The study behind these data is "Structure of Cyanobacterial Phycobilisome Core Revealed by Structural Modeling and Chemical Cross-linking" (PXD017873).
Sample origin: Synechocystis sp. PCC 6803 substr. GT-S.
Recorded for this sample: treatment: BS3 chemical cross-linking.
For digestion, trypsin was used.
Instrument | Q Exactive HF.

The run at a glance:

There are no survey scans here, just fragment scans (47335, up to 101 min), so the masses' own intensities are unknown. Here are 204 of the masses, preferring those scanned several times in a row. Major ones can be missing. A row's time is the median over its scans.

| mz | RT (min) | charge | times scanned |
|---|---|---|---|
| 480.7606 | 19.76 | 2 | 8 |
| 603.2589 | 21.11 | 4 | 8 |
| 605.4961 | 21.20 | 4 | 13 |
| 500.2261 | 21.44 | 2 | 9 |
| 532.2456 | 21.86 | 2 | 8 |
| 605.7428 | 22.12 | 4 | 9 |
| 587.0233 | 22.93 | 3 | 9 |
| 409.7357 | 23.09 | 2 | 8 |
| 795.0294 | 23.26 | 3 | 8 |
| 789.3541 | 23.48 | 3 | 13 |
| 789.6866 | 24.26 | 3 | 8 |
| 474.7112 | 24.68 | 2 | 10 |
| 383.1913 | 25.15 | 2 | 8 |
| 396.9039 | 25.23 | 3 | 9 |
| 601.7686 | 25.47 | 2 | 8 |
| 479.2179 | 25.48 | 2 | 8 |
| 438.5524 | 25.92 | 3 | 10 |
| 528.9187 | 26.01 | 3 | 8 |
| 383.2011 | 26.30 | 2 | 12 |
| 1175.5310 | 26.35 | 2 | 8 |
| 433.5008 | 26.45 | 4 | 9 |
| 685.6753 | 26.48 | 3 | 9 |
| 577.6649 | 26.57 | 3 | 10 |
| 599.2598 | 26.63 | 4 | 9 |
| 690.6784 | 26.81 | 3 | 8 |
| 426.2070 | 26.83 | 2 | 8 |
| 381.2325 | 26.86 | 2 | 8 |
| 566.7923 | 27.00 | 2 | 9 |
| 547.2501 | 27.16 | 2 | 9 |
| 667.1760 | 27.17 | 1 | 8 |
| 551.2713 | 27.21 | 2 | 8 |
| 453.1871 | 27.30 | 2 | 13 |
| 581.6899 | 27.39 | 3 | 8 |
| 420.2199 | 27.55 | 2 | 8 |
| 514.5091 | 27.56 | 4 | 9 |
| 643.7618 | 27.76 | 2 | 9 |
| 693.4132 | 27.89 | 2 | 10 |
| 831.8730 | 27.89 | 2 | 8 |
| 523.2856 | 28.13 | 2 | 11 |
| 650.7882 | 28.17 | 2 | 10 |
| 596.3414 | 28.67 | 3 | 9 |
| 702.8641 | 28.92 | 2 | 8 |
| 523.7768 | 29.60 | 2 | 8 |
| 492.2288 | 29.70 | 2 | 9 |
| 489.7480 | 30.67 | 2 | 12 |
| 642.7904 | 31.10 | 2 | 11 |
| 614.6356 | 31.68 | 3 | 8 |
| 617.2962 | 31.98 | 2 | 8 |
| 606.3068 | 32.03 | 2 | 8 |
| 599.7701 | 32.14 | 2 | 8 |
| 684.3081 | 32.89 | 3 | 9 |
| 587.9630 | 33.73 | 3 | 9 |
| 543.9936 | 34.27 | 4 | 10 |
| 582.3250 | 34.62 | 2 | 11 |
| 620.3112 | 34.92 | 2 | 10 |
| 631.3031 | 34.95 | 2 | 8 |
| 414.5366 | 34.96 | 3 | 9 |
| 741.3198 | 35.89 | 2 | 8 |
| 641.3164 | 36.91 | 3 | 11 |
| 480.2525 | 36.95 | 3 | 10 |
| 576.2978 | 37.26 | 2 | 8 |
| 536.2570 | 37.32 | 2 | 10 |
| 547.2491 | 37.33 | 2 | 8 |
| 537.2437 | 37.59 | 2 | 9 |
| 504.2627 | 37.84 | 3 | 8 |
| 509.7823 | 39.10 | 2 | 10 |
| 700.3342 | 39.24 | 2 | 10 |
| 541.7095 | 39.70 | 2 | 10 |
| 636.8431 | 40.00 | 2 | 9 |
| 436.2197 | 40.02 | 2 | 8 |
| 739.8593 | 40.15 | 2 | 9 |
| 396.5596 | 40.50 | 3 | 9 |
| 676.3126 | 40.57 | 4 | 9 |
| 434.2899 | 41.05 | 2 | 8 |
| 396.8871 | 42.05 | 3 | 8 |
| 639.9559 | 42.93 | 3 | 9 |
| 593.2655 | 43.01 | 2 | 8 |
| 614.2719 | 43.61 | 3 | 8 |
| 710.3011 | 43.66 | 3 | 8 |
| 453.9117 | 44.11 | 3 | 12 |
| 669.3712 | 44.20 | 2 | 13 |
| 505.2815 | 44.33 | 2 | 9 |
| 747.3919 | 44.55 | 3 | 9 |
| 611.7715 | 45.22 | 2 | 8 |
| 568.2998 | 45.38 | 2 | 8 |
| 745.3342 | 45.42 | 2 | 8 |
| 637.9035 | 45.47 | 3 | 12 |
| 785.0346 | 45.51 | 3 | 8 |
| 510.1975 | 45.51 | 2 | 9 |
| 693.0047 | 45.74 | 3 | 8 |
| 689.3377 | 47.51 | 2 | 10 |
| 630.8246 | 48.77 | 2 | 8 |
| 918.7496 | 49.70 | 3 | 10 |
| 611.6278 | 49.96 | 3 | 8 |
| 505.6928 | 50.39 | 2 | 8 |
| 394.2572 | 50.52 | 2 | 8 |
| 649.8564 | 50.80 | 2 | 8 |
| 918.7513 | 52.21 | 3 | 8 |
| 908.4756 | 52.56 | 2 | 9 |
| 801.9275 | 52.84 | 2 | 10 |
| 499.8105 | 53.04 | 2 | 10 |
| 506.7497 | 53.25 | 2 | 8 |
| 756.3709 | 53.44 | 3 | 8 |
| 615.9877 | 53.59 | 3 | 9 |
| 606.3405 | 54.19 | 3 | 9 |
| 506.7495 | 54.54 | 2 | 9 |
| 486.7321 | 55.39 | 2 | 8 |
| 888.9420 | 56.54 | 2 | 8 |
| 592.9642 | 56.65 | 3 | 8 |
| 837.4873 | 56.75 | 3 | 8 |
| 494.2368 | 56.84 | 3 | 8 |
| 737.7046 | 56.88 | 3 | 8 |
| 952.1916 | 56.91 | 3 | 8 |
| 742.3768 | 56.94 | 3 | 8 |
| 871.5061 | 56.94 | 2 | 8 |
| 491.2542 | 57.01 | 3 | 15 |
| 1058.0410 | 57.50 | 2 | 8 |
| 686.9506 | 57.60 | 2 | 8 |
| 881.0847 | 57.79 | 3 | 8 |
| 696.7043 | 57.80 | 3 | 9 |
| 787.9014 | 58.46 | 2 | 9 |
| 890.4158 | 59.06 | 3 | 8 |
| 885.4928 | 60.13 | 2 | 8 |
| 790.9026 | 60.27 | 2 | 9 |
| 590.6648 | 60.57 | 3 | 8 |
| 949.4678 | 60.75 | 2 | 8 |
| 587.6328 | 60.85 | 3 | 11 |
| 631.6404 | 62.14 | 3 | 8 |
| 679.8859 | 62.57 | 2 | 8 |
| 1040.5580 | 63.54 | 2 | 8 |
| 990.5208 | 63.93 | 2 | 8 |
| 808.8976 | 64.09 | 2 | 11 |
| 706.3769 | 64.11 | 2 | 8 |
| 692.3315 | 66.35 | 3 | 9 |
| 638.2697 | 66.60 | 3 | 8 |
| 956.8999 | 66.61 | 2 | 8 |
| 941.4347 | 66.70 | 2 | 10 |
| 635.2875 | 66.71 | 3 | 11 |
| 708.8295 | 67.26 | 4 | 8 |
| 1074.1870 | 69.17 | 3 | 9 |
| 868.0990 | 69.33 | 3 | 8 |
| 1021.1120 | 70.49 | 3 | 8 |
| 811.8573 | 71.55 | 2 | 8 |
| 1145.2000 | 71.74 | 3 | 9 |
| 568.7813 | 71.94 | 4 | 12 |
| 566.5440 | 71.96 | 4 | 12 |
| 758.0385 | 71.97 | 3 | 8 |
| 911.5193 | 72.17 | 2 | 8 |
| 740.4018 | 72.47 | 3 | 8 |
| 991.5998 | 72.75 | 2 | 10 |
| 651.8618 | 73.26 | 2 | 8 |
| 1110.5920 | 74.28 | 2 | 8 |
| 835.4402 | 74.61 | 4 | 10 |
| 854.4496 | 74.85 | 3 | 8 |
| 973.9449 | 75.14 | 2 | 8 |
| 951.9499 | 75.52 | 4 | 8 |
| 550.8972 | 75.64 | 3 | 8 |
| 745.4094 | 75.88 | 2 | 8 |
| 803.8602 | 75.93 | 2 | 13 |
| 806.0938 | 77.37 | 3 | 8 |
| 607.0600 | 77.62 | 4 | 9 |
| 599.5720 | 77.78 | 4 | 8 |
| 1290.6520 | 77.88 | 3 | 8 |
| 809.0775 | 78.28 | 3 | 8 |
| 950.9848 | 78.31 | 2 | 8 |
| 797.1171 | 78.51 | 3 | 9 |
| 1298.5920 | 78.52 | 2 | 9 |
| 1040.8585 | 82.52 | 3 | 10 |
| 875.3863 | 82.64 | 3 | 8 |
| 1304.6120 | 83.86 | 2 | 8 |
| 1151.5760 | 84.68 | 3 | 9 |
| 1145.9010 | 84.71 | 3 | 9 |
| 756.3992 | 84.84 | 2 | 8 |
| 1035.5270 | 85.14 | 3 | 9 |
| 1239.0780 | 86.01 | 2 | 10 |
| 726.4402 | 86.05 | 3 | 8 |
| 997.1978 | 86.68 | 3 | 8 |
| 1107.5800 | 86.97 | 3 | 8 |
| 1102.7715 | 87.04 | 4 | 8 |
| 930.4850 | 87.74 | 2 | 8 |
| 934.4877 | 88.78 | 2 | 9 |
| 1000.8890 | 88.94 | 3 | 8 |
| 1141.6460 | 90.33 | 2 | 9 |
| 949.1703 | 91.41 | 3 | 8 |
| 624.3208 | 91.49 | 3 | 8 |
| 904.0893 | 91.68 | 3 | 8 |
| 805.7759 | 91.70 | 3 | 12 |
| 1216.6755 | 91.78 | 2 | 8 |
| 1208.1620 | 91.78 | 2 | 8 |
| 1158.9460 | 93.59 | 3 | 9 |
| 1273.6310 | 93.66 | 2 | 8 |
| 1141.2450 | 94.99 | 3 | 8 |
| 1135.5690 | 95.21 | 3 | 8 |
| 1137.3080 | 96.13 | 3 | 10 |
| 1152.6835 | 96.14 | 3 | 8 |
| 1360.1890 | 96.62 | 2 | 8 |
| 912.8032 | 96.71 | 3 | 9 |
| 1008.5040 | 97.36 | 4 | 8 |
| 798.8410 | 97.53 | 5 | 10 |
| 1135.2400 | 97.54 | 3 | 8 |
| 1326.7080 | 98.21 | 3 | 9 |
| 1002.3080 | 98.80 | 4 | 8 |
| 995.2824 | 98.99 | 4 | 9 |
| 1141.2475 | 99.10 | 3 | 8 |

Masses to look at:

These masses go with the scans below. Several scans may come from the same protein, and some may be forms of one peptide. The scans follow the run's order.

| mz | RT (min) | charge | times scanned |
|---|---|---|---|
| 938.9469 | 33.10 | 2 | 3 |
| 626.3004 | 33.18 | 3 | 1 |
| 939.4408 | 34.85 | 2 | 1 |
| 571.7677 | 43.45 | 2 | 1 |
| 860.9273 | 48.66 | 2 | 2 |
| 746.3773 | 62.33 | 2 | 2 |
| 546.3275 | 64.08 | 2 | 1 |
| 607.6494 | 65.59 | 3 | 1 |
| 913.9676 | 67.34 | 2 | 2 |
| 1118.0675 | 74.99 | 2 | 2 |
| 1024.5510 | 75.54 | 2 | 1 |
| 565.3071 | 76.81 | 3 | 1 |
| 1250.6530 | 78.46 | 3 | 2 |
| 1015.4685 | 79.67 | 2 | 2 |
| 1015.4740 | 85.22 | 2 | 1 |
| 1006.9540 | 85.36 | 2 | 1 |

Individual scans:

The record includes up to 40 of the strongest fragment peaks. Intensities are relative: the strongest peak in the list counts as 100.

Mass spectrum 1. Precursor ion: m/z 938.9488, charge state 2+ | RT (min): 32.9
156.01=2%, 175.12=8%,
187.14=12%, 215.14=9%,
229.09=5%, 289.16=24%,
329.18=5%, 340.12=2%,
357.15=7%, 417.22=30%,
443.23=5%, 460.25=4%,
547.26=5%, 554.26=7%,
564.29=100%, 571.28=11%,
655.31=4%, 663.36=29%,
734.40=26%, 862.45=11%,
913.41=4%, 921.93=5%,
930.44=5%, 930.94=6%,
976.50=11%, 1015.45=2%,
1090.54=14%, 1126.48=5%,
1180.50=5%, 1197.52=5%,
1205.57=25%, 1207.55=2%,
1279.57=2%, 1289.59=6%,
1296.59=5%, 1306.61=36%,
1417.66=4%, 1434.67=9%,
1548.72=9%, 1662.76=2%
Matched peaks:
ion	m/z
y1	175.12
a2	187.14
b2	215.14
internal NN	229.09
y2	289.16
b3	329.18
internal NNQ	357.15
y3	417.22
b4	443.23
y4-NH3	547.26
b5-NH3	554.26
y4	564.29
b5	571.28
b6-NH3	655.31
y5	663.36
y6	734.40
y7	862.45
precursor-NH3 2+	930.44
precursor-NH3 2+ M+1	930.94
y8	976.50
b9	1015.45
y9	1090.54
b10-NH3	1126.48
b11-NH3	1197.52
y10	1205.57
y11-NH3	1289.59
b12-NH3	1296.59
y11	1306.61
y12	1434.67
y13	1548.72
y14	1662.76
Likeliest peptide: TLNNQTDNNQAVFQNR, probability 99%

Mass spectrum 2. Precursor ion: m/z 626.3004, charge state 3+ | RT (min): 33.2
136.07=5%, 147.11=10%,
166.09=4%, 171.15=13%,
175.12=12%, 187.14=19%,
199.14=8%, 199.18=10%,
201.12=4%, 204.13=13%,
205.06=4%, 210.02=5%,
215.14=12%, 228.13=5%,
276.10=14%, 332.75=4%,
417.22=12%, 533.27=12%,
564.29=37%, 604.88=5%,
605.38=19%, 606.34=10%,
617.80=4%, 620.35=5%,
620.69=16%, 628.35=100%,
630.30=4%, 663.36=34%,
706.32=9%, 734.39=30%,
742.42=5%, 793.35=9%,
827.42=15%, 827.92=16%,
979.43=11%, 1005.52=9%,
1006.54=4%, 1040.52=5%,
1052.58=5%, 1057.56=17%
The same neutral mass as scan 1, in a different charge state and at about the same time. Recurring here: that scan's b2, y1, y3, y4, y5 and y6.
Matched peaks:
ion	m/z
y1	175.12
a2	187.14
b2	215.14
y3	417.22
y4	564.29
y5	663.36
y6	734.39
Likeliest peptide: TLNNQTDNNQAVFQNR, probability 90%

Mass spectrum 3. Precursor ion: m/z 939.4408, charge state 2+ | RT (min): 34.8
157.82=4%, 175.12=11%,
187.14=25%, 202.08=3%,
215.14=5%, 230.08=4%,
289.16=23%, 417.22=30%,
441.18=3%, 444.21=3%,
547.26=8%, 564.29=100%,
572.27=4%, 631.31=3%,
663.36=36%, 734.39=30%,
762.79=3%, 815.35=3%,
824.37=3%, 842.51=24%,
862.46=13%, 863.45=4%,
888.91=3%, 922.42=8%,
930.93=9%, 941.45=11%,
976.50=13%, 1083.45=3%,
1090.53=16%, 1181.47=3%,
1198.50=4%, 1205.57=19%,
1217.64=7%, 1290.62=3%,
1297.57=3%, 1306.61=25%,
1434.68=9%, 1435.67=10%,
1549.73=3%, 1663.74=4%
Compared with scan 1, this peptide measures about 0.98 Da heavier. Recurring here: scan 1's y5, y6, y7, y8, y9, y10, y11 and y12. Moved by the same mass: scan 1's b4 to 444.21, b5 to 572.27, y14 to 1663.74.
Matched peaks:
ion	m/z
y1	175.12
a2	187.14
internal N[+0.9840]N-CO	202.08
b2	215.14
internal N[+0.9840]N	230.08
y2	289.16
y3	417.22
b4	444.21
y4-NH3	547.26
y4	564.29
b5	572.27
y5	663.36
y6	734.39
y7	862.46
y15 2+	888.91
precursor-NH3 2+	930.93
y8	976.50
y9	1090.53
b11-NH3	1198.50
y10	1205.57
b12-NH3	1297.57
y11	1306.61
y12	1434.68
y12 M+1	1435.67
y14	1663.74
Likeliest peptide: TLN[+0.9840]NQTDNNQAVFQNR, probability 50%; or TLNN[+0.9840]QTDNNQAVFQNR, probability 45%

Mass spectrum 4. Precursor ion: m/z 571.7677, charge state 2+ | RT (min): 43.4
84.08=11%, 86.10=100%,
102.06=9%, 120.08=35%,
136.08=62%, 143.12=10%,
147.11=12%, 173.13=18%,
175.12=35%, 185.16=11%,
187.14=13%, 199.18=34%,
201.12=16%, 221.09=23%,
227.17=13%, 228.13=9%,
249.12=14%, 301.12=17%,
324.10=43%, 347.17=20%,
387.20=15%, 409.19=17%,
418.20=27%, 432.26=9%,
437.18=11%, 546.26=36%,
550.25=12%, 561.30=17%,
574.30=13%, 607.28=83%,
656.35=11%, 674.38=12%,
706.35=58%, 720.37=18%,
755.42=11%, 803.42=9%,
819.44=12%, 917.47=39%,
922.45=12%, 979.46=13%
Matched peaks:
ion	m/z
imm. L/I	86.10
imm. Y	136.08
y1	175.12
b2	221.09
b3	324.10
y3	387.20
a4	409.19
b4	437.18
y4	550.25
y5	607.28
y6	706.35
y7	819.44
y8	922.45
y9	979.46
Likeliest peptide: YGCIVGYPDR, probability 98%

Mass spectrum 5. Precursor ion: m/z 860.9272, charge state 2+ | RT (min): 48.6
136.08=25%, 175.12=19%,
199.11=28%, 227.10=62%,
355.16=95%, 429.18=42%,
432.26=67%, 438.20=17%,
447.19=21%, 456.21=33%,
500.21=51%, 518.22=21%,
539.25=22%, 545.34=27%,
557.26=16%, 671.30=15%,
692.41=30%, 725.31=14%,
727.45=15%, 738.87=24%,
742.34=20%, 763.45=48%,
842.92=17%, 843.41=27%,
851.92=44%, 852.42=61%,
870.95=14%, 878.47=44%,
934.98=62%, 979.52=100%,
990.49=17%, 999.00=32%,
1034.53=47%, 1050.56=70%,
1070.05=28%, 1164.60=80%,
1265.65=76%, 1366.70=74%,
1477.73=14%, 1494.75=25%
Matched peaks:
ion	m/z
y1	175.12
a2	199.11
b2	227.10
b3	355.16
y4	432.26
b4-H2O	438.20
b4	456.21
b5-H2O	539.25
y5	545.34
b5	557.26
b6	671.30
y6	692.41
b7-NH3	725.31
y14-H2O 2+	738.87
b7	742.34
y7	763.45
precursor-H2O 2+	851.92
precursor-NH3 2+	852.42
y8	878.47
y9	979.52
y10	1050.56
y11	1164.60
y12	1265.65
y13	1366.70
y14-NH3	1477.73
y14	1494.75
Likeliest peptide: PEQTTNATDAFIGTVR, probability 99%

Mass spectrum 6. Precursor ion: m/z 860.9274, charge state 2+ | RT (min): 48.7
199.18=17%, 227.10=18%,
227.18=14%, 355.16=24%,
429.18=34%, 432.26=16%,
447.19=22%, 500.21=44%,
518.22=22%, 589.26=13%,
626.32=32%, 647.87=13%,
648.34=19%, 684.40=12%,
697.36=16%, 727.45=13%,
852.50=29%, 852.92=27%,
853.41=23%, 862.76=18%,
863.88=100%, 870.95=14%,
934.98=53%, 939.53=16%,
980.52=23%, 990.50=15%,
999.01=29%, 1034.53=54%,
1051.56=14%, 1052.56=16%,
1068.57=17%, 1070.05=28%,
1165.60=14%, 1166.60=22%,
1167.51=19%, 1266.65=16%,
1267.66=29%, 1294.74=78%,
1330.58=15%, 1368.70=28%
Matched peaks:
ion	m/z
b2	227.10
b3	355.16
y4	432.26
Likeliest peptide: PEQTTNATDAFIGTVR, probability 40%

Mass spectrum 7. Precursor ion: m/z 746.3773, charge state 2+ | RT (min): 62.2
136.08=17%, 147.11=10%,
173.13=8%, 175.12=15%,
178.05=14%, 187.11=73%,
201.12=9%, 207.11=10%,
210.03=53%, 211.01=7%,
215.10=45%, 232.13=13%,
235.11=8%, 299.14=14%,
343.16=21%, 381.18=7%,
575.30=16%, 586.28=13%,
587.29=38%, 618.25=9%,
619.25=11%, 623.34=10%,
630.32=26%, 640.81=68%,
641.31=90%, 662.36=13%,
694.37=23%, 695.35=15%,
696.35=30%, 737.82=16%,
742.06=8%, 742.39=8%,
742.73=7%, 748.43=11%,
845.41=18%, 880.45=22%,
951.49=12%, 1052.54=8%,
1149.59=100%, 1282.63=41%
Matched peaks:
ion	m/z
imm. Y	136.08
y1	147.11
a2	187.11
internal AY-CO	207.11
b2	215.10
internal AY	235.11
b3	343.16
y10 2+	575.30
y5	623.34
y11-H2O 2+	630.32
y6	694.37
y7	880.45
y8	951.49
y9	1052.54
y10	1149.59
Likeliest peptide: DVQPTAWAYEALK, probability 99%

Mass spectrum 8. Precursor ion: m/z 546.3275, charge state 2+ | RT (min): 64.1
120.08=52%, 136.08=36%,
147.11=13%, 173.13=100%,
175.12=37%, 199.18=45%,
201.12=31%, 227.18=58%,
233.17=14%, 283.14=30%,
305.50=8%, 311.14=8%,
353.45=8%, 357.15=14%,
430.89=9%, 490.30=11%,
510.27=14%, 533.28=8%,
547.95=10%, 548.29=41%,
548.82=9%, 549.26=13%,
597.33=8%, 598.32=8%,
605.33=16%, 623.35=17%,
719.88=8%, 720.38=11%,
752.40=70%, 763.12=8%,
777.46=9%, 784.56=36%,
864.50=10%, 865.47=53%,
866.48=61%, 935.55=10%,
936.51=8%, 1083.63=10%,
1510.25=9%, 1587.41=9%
Matched peaks:
ion	m/z
imm. F	120.08
y1	175.12
a2	199.18
b2	227.18
y4	490.30
y5	605.33
y6	752.40
y7	865.47
Likeliest peptide: ILIFDTTLR, probability 99%

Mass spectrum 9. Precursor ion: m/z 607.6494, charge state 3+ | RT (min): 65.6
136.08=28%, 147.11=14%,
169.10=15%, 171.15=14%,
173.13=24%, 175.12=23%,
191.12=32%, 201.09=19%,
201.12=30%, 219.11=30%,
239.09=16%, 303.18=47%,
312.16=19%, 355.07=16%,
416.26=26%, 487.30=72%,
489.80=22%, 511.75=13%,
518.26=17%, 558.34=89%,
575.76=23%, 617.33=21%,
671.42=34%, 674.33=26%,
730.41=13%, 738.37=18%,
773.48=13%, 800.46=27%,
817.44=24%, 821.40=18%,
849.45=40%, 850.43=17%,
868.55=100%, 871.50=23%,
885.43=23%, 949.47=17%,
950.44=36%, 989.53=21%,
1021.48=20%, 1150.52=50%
Matched peaks:
ion	m/z
y1	175.12
internal EA	201.09
y3	303.18
y4	416.26
y5	487.30
y6	558.34
b9 2+	575.76
y7	671.42
b5	674.33
y8	800.46
b6	821.40
y9	871.50
b7	950.44
b8	1021.48
b9	1150.52
Likeliest peptide: RLM[+15.9949]QEFEAELAALGAR, probability 99%

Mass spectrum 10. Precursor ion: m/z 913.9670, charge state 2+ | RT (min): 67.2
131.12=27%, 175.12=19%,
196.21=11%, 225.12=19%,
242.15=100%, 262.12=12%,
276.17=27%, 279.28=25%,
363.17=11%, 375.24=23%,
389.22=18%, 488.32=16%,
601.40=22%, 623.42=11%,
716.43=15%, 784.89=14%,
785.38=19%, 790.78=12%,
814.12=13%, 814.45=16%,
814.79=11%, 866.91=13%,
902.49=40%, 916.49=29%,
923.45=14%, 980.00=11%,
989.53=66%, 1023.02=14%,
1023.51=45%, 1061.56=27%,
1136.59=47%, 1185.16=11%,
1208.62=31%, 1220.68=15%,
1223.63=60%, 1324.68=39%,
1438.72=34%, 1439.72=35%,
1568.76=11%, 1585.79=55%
Matched peaks:
ion	m/z
y1	175.12
b2-NH3	225.12
b2	242.15
internal FN	262.12
y2	276.17
internal FNT	363.17
y3	375.24
b3	389.22
y4	488.32
y5	601.40
y6	716.43
y14-NH3 2+	784.89
y14-NH3 2+ M+1	785.38
y8	902.49
y9	989.53
y10	1136.59
y11	1223.63
y12	1324.68
y13	1438.72
y13 M+1	1439.72
y14-NH3	1568.76
y14	1585.79
Likeliest peptide: LQFNTSFSGEDLLVTR, probability 99%

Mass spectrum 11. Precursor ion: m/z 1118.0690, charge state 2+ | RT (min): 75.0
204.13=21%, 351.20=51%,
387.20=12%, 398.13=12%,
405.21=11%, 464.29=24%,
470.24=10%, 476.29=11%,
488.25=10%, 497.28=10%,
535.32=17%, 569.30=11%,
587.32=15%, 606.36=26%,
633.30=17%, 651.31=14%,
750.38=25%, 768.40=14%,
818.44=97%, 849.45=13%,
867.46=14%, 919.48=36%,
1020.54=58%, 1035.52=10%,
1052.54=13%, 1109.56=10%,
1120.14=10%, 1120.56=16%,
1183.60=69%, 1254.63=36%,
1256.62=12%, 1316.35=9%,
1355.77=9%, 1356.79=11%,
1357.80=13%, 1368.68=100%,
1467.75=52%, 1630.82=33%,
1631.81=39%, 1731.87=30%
Matched peaks:
ion	m/z
y2	204.13
y3	351.20
internal SLGF	405.21
y4	464.29
y5	535.32
b6-H2O	587.32
y6	606.36
b7-H2O	750.38
b7	768.40
y8	818.44
b8-H2O	849.45
b8	867.46
y9	919.48
y10	1020.54
b10-NH3	1035.52
b10	1052.54
precursor-NH3 2+	1109.56
y11	1183.60
y12	1254.63
y13	1368.68
y14	1467.75
y15	1630.82
y15 M+1	1631.81
y16	1731.87
Likeliest peptide: VSLGFTYVNAYTTPDAAIFGK, probability 99%

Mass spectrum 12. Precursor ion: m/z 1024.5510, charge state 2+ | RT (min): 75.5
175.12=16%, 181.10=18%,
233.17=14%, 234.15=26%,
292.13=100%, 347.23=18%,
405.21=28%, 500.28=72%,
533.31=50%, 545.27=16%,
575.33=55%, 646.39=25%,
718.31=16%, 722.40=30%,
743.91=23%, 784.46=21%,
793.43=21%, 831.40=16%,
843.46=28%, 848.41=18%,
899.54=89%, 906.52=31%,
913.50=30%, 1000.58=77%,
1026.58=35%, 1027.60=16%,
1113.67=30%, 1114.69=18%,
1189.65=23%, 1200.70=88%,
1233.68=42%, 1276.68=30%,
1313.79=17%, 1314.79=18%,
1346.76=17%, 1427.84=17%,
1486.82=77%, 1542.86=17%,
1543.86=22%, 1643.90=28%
Matched peaks:
ion	m/z
y2	234.15
b2	292.13
y3	347.23
b3	405.21
internal IWIS	500.28
y4	533.31
y5	646.39
b6-NH3	718.31
b7-NH3	831.40
b7	848.41
y8	899.54
y9	1000.58
y10	1113.67
y11	1200.70
y12	1313.79
y12 M+1	1314.79
y14	1542.86
y14 M+1	1543.86
y15	1643.90
Likeliest peptide: YQLTDNLSITPGVIWISK, probability 90%

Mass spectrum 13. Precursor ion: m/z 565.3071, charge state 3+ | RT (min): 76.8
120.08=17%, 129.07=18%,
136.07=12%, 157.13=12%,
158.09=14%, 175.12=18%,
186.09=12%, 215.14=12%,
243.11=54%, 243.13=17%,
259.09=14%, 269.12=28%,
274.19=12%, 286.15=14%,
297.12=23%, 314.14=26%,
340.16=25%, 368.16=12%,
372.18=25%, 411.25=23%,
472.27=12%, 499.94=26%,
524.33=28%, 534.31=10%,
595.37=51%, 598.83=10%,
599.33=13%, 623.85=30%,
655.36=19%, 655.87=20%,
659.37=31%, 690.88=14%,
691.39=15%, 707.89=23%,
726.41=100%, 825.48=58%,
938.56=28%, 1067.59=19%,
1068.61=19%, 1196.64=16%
Matched peaks:
ion	m/z
b2	129.07
y1-NH3	158.09
y1	175.12
internal NA	186.09
internal LE-CO	215.14
b3	243.11
internal LE	243.13
internal EE	259.09
y2	274.19
a4	286.15
b4-NH3	297.12
b4	314.14
b5-NH3	368.16
internal LEE	372.18
y3	411.25
y4	524.33
y9 2+	534.31
y5	595.37
y10 2+	598.83
y10 2+ M+1	599.33
y11 2+	655.36
y11 2+ M+1	655.87
y12 2+	690.88
y12 2+ M+1	691.39
y6	726.41
y7	825.48
y8	938.56
y9	1067.59
y9 M+1	1068.61
y10	1196.64
Likeliest peptide: AGNAALEELVMALHVR, probability 99%

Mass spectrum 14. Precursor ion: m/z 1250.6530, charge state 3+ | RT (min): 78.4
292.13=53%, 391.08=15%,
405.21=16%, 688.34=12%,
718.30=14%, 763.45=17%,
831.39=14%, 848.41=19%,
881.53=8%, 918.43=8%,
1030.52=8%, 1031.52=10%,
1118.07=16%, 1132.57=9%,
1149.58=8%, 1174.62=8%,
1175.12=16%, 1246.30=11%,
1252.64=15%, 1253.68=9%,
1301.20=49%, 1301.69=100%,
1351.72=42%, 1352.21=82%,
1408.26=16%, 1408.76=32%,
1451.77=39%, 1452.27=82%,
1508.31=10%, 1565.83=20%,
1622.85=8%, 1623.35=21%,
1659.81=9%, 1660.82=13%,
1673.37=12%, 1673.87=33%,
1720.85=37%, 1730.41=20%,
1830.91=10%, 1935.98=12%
Relative to scan 12, this peptide measures about 1701.85 Da heavier. Shared peaks include scan 12's b2, b3 and b7. Moved by the same mass: scan 12's y2 to 1935.98 (y18 here).
Matched peaks:
ion	m/z
b2	292.13
b3	405.21
b6-NH3	718.30
y7	763.45
b7-NH3	831.39
b7	848.41
b9-H2O	1030.52
b9-H2O M+1	1031.52
y20 2+	1118.07
b10	1149.58
y21 2+	1174.62
y21 2+ M+1	1175.12
y25 2+	1351.72
y25 2+ M+1	1352.21
y26 2+	1408.26
y26 2+ M+1	1408.76
y27 2+	1451.77
y27 2+ M+1	1452.27
y28 2+	1508.31
y30 2+	1622.85
y30 2+ M+1	1623.35
y31 2+	1673.37
y31 2+ M+1	1673.87
y16	1720.85
y18	1935.98
Likeliest peptide: YQLTDNLSITPGVIWISKPEQTTNATDAFIGTVR, probability 90%

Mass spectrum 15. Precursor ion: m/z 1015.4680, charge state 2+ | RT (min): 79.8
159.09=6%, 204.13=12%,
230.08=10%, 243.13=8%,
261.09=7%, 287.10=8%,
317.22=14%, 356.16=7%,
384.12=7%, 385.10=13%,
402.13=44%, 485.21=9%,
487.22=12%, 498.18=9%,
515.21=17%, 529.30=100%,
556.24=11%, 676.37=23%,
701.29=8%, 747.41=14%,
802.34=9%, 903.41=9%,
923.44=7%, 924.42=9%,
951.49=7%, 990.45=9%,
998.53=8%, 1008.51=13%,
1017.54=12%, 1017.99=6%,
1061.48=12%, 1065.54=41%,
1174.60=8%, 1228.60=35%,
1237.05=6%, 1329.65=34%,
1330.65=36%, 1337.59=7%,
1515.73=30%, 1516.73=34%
Matched peaks:
ion	m/z
imm. W	159.09
y2	204.13
b2	230.08
b3	287.10
y3	317.22
b4-H2O	384.12
b4-NH3	385.10
b4	402.13
a5	487.22
b5-NH3	498.18
b5	515.21
y5	529.30
y6	676.37
b6	701.29
y7	747.41
b7	802.34
y9	951.49
y10	1008.51
y11	1065.54
y12	1228.60
y13	1329.65
y13 M+1	1330.65
y14	1515.73
y14 M+1	1516.73
Likeliest peptide: DNGDIWTYGGGFAFPDLGK, probability 99%

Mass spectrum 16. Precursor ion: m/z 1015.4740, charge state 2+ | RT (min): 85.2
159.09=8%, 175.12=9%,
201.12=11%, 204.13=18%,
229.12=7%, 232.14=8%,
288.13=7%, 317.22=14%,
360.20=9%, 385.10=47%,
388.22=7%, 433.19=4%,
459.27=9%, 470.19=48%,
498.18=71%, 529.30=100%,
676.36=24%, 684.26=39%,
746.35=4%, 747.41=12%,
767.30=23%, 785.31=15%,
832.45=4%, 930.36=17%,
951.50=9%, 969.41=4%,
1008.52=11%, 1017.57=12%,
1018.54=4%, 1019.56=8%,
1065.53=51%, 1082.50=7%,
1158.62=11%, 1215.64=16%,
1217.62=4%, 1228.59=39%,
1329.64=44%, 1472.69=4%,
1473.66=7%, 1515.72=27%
Same precursor as scan 15, but 5 min later. Shared peaks include that scan's y6, y7, y9, y10, y11, y12, y13 and y14.
Matched peaks:
ion	m/z
imm. W	159.09
internal DI-CO	201.12
y2	204.13
internal DI	229.12
internal WT	288.13
y3	317.22
b4-NH3	385.10
b5-NH3	498.18
y5	529.30
y6	676.36
b6-NH3	684.26
y7	747.41
b7-NH3	785.31
y9	951.50
y10	1008.52
y11	1065.53
y12	1228.59
y13	1329.64
y14	1515.72
Likeliest peptide: DNGDIWTYGGGFAFPDLGK, probability 85%

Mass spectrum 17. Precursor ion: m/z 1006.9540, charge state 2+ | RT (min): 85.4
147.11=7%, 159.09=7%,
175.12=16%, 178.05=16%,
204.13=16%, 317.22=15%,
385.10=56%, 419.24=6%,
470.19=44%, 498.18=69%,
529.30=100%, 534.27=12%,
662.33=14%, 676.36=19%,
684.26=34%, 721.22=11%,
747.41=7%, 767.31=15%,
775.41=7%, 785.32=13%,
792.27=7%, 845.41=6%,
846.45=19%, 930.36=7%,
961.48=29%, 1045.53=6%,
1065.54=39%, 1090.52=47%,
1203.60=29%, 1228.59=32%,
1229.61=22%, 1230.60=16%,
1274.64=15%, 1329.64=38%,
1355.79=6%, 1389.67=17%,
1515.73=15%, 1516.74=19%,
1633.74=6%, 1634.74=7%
Compared with scan 15, the neutral mass is about 17.03 Da lighter. The peaks in common include that scan's y3, y5, y6, y7, y11, y12, y13 and y14. Shifted by that mass: that scan's b4 to 385.10, b5 to 498.18, b6 to 684.26, b7 to 785.32.
Matched peaks:
ion	m/z
y1	147.11
imm. W	159.09
y2	204.13
y3	317.22
b4	385.10
a5	470.19
b5	498.18
y5	529.30
y6	676.36
b6	684.26
y7	747.41
b7-H2O	767.31
b7	785.32
b8-H2O	930.36
y11	1065.54
y12	1228.59
y13	1329.64
y14	1515.73
y14 M+1	1516.74
Likeliest peptide: DN[-17.0265]GDIWTYGGGFAFPDLGK, probability 70%

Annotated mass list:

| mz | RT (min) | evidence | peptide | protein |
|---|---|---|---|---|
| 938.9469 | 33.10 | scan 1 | TLNNQTDNNQAVFQNR | Slr1841 protein (P73409) |
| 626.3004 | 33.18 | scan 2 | TLNNQTDNNQAVFQNR | Slr1841 protein (P73409) |
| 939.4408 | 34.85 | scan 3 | TLN[+0.9840]NQTDNNQAVFQNR (site uncertain) | Slr1841 protein (P73409) |
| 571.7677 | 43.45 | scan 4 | YGCIVGYPDR | Slr1841 protein (P73409) |
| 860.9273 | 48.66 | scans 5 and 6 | PEQTTNATDAFIGTVR | Slr1841 protein (P73409) |
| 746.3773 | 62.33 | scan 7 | DVQPTAWAYEALK | Slr1841 protein (P73409) |
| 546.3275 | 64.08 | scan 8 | ILIFDTTLR | leuA |
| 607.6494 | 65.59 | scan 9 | RLM[+15.9949]QEFEAELAALGAR | Slr1841 protein (P73409) |
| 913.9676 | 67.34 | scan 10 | LQFNTSFSGEDLLVTR | Slr1841 protein (P73409) |
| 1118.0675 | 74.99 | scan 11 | VSLGFTYVNAYTTPDAAIFGK | Slr1841 protein (P73409) |
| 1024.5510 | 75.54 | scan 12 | YQLTDNLSITPGVIWISK | Slr1841 protein (P73409) |
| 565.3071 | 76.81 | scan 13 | AGNAALEELVMALHVR | leuA |
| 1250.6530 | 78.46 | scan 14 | YQLTDNLSITPGVIWISKPEQTTNATDAFIGTVR | Slr1841 protein (P73409) |
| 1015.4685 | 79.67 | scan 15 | DNGDIWTYGGGFAFPDLGK | Slr1841 protein (P73409) |
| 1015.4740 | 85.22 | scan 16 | DNGDIWTYGGGFAFPDLGK | Slr1841 protein (P73409) |
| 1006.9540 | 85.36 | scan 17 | DN[-17.0265]GDIWTYGGGFAFPDLGK (uncertain) | Slr1841 protein (P73409), if the peptide is right |

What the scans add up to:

- Scans 1, 2, 3, 4, 5, 7, 9, 10, 11, 12, 14, 15 and 16: 10 peptides of Slr1841 protein (slr1841, P73409). These scans cover residues 64-76, 82-91, 135-150, 189-204, 207-222, 417-437, 532-550 and 592-625 of its 630 residues. Scans 6 and 17 may belong here too.
- Scans 8 and 13: 2 peptides of 2-isopropylmalate synthase (leuA, P48576). These scans cover residues 8-16 and 242-257 of its 533 residues.